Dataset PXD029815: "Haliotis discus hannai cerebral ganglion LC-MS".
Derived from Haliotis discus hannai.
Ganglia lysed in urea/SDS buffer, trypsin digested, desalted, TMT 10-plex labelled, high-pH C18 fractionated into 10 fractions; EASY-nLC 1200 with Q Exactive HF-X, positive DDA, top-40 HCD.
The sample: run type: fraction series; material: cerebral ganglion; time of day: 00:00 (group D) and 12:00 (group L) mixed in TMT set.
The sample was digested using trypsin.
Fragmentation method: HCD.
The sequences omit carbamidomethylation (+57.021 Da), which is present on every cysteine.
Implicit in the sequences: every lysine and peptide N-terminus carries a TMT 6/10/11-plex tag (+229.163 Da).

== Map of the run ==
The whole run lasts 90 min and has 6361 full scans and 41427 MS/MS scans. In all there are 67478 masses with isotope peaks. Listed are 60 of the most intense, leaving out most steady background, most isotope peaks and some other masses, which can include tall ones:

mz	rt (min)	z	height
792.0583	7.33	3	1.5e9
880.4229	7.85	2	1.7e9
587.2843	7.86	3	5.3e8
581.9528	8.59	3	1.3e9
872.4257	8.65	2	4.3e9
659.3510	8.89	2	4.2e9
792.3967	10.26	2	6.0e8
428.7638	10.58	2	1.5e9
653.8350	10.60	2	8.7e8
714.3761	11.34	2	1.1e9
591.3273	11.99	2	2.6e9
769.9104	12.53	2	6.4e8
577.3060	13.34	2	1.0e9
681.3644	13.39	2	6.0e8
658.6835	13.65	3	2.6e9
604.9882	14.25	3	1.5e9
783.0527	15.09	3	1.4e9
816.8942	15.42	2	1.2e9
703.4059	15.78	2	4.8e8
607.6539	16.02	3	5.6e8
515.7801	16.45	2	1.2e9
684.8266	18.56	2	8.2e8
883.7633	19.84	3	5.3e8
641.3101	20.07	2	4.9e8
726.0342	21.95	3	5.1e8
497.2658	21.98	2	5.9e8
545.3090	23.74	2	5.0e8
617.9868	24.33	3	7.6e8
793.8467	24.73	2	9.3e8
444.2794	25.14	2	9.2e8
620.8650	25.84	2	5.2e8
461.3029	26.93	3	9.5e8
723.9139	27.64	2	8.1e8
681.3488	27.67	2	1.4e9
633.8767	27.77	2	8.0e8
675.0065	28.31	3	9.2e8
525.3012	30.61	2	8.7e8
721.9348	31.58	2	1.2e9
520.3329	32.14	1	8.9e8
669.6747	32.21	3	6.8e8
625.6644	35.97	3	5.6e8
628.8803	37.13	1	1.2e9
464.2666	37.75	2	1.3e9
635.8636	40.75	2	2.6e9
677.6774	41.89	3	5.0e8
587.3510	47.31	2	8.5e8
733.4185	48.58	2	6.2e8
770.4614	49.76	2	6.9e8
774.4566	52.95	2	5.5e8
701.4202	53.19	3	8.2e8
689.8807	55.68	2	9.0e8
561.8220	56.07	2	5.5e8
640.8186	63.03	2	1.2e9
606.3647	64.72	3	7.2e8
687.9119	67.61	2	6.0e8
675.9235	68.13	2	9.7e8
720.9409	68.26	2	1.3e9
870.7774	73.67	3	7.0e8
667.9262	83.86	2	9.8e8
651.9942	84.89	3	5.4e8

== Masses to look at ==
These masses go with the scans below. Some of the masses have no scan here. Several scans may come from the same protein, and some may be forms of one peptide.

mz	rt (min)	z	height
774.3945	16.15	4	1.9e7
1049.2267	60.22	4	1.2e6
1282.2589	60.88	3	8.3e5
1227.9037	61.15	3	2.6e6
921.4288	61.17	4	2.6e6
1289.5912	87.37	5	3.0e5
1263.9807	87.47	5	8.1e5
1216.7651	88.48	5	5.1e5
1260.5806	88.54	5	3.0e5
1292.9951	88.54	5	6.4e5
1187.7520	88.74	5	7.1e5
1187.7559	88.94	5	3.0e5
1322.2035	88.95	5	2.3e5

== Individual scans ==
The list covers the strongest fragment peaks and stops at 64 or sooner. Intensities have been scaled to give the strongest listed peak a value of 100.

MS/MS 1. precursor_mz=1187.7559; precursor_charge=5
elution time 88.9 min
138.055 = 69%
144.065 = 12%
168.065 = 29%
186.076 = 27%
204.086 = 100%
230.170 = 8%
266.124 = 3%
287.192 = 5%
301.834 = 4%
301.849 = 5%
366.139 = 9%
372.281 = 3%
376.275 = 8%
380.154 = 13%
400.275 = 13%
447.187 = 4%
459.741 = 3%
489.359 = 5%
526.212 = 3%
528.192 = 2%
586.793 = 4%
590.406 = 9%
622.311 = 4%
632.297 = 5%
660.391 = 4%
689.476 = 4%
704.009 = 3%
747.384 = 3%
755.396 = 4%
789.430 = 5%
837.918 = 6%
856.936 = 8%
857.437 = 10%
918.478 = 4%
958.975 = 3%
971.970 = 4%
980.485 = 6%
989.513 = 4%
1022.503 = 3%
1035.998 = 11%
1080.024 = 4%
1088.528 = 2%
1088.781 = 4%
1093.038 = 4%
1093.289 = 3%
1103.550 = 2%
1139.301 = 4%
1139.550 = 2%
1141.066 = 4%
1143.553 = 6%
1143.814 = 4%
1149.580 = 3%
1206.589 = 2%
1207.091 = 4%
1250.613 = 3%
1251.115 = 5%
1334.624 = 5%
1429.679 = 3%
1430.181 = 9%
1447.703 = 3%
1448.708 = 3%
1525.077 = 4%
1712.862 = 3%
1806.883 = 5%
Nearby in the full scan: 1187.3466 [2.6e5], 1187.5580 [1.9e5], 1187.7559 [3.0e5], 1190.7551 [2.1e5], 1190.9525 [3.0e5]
Putative IDs: unidentified

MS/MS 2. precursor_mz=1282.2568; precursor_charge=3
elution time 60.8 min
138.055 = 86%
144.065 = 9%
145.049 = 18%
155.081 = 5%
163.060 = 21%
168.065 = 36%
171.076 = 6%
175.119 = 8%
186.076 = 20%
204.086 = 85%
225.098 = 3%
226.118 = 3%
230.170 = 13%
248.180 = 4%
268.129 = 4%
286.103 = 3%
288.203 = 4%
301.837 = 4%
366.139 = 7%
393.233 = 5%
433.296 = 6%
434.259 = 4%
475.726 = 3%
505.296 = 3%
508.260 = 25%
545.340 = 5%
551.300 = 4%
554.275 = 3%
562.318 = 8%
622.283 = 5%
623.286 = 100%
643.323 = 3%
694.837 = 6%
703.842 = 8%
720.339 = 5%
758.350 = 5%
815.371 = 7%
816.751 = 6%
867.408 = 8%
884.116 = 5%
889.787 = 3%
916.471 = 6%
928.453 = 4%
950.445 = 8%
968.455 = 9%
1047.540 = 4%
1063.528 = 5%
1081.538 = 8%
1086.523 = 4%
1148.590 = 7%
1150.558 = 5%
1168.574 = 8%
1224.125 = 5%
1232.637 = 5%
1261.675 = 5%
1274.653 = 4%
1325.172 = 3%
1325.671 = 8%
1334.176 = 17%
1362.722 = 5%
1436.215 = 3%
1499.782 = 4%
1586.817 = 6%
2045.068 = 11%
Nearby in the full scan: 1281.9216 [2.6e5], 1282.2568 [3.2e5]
Putative IDs:
* YDDPFTISHTLTANN[Glycan:HexNAc2Hex6]GTVLR via the M+2 peak - 90%
Source protein: Hemocyanin type 2 (A0A7R6MNQ8, Haliotis discus)
Annotated peaks: ox HexNAc fragment = 138.055, ox HexNAc fragment = 144.065, ox HexNAc-2H2O = 168.065, y1 = 175.119, ox HexNAc-H2O = 186.076, ox HexNAc = 204.086, int. SH = 225.098, tag ion = 230.170, y2 = 288.203, ox HexHexNAc = 366.139, b1 = 393.233, b2 = 508.260, y5 = 545.340, b3 = 623.286, b10-18^2 = 694.837, b10^2 = 703.842, b4 = 720.339, b5 = 867.408, Y1^3 = 889.787, b6-18 = 950.445, b6 = 968.455, b7-18 = 1063.528, b7 = 1081.538, b8-18 = 1150.558, b8 = 1168.574, Y0^2 = 1232.637, Y1^2 = 1334.176

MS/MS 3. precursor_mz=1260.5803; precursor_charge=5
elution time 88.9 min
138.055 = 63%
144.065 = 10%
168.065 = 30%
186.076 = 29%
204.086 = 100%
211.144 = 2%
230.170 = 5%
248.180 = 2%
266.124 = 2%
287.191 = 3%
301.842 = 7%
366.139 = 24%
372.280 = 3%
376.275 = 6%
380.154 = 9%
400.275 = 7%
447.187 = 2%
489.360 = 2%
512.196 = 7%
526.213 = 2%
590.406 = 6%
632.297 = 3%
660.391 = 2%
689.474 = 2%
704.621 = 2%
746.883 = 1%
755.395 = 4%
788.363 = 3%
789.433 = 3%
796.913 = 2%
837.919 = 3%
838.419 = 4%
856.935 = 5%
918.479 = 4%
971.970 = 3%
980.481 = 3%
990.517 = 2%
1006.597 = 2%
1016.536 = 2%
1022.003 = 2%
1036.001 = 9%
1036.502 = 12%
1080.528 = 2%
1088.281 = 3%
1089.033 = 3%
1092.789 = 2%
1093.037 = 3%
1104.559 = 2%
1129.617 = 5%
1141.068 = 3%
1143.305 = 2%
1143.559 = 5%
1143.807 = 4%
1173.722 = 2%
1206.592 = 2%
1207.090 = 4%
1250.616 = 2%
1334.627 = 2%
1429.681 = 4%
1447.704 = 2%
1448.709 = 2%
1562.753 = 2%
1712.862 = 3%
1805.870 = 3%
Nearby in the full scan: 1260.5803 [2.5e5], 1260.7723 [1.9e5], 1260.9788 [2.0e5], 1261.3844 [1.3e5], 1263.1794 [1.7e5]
Putative IDs: no peptide assigned

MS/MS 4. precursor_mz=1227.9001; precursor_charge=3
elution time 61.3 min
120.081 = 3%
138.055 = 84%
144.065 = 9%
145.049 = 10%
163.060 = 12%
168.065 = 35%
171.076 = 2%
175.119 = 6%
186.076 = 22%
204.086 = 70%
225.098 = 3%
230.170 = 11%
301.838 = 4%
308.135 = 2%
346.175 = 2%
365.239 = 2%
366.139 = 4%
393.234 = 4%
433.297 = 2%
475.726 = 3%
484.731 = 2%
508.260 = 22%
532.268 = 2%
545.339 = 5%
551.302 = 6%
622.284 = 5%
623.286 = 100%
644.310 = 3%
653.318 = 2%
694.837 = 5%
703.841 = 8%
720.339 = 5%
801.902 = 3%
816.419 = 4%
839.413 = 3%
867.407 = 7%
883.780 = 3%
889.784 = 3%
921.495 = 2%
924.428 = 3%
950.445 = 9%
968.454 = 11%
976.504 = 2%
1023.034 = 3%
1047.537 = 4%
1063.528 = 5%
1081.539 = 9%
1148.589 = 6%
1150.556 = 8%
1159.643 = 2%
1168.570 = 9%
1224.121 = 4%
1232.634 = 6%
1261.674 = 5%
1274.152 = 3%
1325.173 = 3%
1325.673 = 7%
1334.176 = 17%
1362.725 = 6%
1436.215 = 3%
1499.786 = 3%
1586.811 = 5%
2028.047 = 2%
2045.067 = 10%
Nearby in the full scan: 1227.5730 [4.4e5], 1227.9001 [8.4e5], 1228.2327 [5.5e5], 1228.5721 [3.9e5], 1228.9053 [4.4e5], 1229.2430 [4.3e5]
Putative IDs:
* YDDPFTISHTLTANN[Glycan:HexNAc2Hex5]GTVLR via the M+1 peak - 90%
Source protein: Hemocyanin type 2 (A0A7R6MNQ8, Haliotis discus)
Annotated peaks: Imm-F = 120.081, ox HexNAc fragment = 138.055, ox HexNAc fragment = 144.065, ox HexNAc-2H2O = 168.065, y1 = 175.119, ox HexNAc-H2O = 186.076, ox HexNAc = 204.086, int. SH = 225.098, tag ion = 230.170, int. PFT = 346.175, a1 = 365.239, ox HexHexNAc = 366.139, b1 = 393.234, b2 = 508.260, y5 = 545.339, b3 = 623.286, b9-18^2 = 644.310, b9^2 = 653.318, b10-18^2 = 694.837, b10^2 = 703.841, b4 = 720.339, b12-18^2 = 801.902, a5 = 839.413, b5 = 867.407, Y1^3 = 889.784, y17^2 = 921.495, b6-18 = 950.445, b6 = 968.454, b7-18 = 1063.528, b7 = 1081.539, b8-18 = 1150.556, y11 = 1159.643, b8 = 1168.570, Y0^2 = 1232.634, Y1^2 = 1334.176

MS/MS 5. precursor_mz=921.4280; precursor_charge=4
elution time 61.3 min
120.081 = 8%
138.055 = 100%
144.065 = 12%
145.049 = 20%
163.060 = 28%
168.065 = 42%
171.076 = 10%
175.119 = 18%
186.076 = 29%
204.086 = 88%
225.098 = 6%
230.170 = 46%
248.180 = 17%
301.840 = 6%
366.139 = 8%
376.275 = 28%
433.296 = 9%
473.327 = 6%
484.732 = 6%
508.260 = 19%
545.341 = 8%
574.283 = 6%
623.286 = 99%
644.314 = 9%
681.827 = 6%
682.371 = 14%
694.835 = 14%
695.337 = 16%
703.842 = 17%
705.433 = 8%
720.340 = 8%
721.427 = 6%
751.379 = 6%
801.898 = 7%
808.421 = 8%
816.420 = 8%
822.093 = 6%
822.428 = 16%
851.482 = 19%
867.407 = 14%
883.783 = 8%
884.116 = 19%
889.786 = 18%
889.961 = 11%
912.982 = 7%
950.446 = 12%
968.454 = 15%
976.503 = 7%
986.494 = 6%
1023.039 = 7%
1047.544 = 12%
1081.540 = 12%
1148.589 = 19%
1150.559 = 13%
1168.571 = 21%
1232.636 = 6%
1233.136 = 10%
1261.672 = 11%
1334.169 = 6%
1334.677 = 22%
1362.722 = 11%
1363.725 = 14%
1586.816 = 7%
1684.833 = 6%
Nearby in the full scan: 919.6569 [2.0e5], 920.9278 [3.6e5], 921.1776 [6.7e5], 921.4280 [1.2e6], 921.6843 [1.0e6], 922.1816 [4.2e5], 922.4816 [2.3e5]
Putative IDs:
* YDDPFTISHTLTANN[Glycan:HexNAc2Hex5]GTVLR via the M+2 peak - 90%
Source protein: Hemocyanin type 2 (A0A7R6MNQ8, Haliotis discus)
Annotated peaks: Imm-F = 120.081, ox HexNAc fragment = 138.055, ox HexNAc fragment = 144.065, ox HexNAc-2H2O = 168.065, y1 = 175.119, ox HexNAc-H2O = 186.076, ox HexNAc = 204.086, int. SH = 225.098, tag ion = 230.170, ox HexHexNAc = 366.139, b2 = 508.260, y5 = 545.341, b3 = 623.286, b9-18^2 = 644.314, b10-18^2 = 694.835, b10-18^2 13C = 695.337, b10^2 = 703.842, b4 = 720.340, b11-18^2 = 751.379, b12-18^2 = 801.898, Y0^3 = 822.093, Y0^3 13C = 822.428, b5 = 867.407, Y1^3 = 889.786, y17-17^2 = 912.982, b6-18 = 950.446, b6 = 968.454, b7 = 1081.540, b8-18 = 1150.559, b8 = 1168.571, Y0^2 = 1232.636, Y0^2 13C = 1233.136, Y1^2 = 1334.169, Y1^2 13C = 1334.677

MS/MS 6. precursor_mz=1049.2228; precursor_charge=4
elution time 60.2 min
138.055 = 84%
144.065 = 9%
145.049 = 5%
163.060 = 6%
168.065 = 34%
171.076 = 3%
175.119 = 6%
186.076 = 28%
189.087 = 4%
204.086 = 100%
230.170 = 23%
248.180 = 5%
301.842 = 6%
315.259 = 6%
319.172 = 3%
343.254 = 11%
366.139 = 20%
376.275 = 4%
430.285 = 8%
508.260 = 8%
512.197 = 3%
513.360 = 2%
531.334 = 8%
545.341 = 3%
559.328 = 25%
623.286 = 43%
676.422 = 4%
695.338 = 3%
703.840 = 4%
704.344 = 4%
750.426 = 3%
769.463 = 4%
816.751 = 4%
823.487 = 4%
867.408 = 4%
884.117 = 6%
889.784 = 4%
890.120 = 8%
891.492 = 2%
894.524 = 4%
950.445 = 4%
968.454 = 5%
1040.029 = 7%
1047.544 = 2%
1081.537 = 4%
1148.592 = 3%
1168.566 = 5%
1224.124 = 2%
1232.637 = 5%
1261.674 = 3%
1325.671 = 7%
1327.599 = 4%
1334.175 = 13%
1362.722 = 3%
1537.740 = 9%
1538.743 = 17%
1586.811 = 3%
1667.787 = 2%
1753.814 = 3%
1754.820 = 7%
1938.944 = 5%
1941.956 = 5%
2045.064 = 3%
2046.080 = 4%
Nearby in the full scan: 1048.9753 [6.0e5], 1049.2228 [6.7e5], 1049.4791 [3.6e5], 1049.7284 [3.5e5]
Putative IDs:
* YDDPFTISHTLTANN[Glycan:HexNAc3Hex6Fuc1]GTVLR via the M+2 peak - 90%
Source protein: Hemocyanin type 2 (A0A7R6MNQ8, Haliotis discus)
Annotated peaks: ox HexNAc fragment = 138.055, ox HexNAc fragment = 144.065, ox HexNAc-2H2O = 168.065, y1 = 175.119, ox HexNAc-H2O = 186.076, ox HexNAc = 204.086, tag ion = 230.170, ox HexHexNAc = 366.139, b2 = 508.260, ox HexHexNAcFuc = 512.197, y5 = 545.341, b3 = 623.286, b10^2 = 703.840, b10^2 13C = 704.344, b5 = 867.408, Y1^3 = 889.784, Y1^3 13C = 890.120, b6-18 = 950.445, b6 = 968.454, b7 = 1081.537, b8 = 1168.566, Y0^2 = 1232.637, Y1^2 = 1334.175

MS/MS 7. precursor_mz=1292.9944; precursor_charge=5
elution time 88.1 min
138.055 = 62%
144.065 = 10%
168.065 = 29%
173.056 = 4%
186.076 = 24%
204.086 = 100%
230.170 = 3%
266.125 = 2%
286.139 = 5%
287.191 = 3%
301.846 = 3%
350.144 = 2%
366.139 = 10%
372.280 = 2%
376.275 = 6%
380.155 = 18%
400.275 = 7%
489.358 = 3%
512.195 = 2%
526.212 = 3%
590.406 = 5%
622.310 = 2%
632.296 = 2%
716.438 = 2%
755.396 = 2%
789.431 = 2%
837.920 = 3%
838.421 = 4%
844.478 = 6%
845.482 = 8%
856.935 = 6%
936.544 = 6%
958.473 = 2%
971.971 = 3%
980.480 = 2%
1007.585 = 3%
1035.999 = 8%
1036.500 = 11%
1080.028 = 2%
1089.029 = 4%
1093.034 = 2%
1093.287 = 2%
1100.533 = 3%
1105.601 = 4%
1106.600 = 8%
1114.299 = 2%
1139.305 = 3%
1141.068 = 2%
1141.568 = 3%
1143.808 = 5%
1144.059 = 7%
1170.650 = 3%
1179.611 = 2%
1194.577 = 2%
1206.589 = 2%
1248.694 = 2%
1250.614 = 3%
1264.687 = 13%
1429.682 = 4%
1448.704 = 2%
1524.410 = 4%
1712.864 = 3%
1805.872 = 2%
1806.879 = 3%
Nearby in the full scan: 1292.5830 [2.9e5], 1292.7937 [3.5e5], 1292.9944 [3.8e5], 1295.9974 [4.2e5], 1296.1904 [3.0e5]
Putative IDs: no peptide assigned

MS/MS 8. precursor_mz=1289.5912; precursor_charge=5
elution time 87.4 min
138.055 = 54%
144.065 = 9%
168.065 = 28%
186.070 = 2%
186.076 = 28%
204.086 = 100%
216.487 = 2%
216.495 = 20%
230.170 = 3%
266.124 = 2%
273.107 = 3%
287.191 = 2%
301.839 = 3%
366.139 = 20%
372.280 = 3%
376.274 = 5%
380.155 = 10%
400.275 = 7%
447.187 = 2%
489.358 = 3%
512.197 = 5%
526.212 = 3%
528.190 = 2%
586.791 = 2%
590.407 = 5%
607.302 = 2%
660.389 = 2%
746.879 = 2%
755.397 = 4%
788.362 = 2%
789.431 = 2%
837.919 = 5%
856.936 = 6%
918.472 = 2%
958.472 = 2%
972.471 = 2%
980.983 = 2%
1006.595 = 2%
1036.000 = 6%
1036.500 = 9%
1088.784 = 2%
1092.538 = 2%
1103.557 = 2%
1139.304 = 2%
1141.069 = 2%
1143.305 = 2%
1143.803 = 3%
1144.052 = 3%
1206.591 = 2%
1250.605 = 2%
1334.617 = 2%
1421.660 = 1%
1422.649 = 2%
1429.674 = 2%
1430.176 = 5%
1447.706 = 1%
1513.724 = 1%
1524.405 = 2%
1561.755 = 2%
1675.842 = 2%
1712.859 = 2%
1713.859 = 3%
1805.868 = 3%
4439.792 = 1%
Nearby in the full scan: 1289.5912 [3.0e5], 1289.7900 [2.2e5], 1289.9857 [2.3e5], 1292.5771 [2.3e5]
Putative IDs:
* GLPYEEANCAINLMHQPLMPFSDPNENHDNVTLK plus an N-glycan near 2077 Da; its composition is open - 90%
Source protein: Hemocyanin type 1 (A0A7R6RYX0, Haliotis discus)
Annotated peaks: ox HexNAc fragment = 138.055, ox HexNAc fragment = 144.065, ox HexNAc-2H2O = 168.065, ox HexNAc-H2O = 186.076, ox HexNAc = 204.086, tag ion = 230.170, int. HQ = 266.124, b1 = 287.191, ox HexHexNAc = 366.139, a2 = 372.280, y1 = 376.274, b2 = 400.275, int. PFSD = 447.187, y2 = 489.358, ox HexHexNAcFuc = 512.197, ox Hex2HexNAc = 528.190, y3 = 590.407, b4 = 660.389, y11-17^2 = 746.879, y11^2 = 755.397, b5 = 789.431, b6 = 918.472, b16^2 = 1036.000, b16^2 13C = 1036.500, Y0^4 = 1092.538, b8 = 1103.557, b18^2 = 1141.069, Y1^4 = 1143.305, b19^2 = 1206.591, b10 = 1334.617, b23^2 = 1429.674, b23^2 13C = 1430.176, b11 = 1447.706, b12 = 1561.755, b14 = 1805.868

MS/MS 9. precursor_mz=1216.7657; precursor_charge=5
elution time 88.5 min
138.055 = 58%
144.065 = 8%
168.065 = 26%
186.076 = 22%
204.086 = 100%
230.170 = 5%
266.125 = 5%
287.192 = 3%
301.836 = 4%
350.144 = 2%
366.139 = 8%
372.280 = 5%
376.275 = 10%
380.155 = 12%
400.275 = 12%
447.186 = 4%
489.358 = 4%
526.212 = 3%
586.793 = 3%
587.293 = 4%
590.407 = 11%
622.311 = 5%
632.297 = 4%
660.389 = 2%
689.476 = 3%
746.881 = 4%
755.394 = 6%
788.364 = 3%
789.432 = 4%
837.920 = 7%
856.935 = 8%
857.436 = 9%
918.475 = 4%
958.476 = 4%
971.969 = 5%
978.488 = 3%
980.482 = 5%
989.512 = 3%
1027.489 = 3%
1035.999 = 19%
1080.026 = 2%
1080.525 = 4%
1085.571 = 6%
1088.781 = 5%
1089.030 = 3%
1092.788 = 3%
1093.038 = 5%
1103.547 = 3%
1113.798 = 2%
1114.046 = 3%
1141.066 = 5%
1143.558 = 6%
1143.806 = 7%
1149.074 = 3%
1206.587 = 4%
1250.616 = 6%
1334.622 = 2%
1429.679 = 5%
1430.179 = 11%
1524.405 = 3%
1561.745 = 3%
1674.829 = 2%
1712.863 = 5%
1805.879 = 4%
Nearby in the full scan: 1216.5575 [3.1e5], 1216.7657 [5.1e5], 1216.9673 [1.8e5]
Putative IDs: not identified

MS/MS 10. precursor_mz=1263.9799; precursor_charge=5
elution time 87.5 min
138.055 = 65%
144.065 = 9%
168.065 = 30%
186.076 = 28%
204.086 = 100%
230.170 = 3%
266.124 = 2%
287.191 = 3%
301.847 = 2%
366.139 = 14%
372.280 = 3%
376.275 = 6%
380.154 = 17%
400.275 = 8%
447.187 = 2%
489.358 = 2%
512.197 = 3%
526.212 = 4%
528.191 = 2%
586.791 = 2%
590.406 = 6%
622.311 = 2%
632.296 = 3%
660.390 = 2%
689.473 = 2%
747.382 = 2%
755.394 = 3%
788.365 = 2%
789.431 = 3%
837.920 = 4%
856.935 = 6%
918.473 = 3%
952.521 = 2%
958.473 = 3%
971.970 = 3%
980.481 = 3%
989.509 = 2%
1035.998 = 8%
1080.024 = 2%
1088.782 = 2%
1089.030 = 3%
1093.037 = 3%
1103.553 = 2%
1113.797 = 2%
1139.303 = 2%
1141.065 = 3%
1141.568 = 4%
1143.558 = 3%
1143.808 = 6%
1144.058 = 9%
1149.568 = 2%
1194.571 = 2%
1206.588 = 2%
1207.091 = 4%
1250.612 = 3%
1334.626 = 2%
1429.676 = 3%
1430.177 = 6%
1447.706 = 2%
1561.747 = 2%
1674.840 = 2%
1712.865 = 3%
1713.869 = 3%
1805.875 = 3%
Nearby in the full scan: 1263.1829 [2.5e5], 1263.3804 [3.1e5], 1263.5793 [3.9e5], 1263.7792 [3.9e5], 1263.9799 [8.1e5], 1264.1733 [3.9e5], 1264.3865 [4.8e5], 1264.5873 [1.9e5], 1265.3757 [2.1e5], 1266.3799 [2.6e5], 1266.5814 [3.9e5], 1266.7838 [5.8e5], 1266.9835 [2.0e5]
Putative IDs: no reliable match

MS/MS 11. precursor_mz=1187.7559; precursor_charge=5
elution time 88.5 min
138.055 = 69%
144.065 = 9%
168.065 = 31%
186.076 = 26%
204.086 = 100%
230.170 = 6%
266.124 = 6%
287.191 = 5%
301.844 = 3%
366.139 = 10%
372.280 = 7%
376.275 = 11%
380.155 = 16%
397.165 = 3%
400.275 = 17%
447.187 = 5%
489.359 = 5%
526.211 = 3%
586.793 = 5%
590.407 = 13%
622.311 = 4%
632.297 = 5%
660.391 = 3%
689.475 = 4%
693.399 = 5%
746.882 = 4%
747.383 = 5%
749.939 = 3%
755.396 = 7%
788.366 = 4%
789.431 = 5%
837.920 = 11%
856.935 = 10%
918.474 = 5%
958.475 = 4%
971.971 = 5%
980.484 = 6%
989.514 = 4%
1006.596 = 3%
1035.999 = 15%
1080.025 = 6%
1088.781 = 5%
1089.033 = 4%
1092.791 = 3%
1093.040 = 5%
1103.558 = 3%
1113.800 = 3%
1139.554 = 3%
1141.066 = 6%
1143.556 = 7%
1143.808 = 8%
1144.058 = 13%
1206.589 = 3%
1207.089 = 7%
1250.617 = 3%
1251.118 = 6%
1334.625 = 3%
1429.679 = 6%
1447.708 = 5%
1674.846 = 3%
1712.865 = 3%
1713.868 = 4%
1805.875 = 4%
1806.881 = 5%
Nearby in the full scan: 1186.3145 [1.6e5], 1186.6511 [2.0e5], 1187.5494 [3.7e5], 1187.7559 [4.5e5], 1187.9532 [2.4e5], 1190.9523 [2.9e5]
Putative IDs: no peptide assigned

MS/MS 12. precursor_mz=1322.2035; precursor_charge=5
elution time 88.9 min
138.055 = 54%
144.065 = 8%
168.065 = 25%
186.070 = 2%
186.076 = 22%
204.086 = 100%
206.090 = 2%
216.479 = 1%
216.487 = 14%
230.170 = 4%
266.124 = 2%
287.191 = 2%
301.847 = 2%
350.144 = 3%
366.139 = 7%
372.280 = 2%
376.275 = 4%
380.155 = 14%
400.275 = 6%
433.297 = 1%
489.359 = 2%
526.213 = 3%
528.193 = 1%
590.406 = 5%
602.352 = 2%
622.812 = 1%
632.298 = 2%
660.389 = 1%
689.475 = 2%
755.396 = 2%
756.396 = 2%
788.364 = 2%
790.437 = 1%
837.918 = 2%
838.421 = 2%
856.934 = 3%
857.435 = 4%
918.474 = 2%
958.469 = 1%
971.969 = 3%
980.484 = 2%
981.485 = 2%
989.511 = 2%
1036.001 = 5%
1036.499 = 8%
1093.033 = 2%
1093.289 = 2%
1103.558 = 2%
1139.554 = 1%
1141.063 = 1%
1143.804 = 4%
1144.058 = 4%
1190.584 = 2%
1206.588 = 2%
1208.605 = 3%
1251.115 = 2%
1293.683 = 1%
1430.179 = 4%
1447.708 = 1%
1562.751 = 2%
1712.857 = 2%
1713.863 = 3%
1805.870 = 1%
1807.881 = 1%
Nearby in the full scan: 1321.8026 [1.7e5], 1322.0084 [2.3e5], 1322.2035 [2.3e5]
Putative IDs: no confident match

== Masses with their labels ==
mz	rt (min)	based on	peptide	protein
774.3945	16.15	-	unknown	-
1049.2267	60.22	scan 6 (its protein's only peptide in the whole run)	YDDPFTISHTLTANN[Glycan:HexNAc3Hex6Fuc1]GTVLR via the M+2 peak	Hemocyanin type 2 (A0A7R6MNQ8) (rests on one peptide)
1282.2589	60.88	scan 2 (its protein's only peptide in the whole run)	YDDPFTISHTLTANN[Glycan:HexNAc2Hex6]GTVLR via the M+2 peak	Hemocyanin type 2 (A0A7R6MNQ8) (rests on one peptide)
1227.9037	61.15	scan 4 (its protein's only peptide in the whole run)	YDDPFTISHTLTANN[Glycan:HexNAc2Hex5]GTVLR via the M+1 peak	Hemocyanin type 2 (A0A7R6MNQ8) (rests on one peptide)
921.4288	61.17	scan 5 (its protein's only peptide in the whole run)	YDDPFTISHTLTANN[Glycan:HexNAc2Hex5]GTVLR via the M+2 peak	Hemocyanin type 2 (A0A7R6MNQ8) (rests on one peptide)
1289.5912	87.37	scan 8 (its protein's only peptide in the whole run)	GLPYEEANCAINLMHQPLMPFSDPNENHDNVTLK, glycosylated (about 2077 Da of glycan, composition uncertain)	Hemocyanin type 1 (A0A7R6RYX0) (rests on one peptide)
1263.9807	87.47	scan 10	unknown	-
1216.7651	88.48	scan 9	unknown	-
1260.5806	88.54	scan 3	unknown	-
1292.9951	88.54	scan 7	unknown	-
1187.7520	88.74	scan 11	unknown	-
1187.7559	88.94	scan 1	unknown	-
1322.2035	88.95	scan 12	unknown	-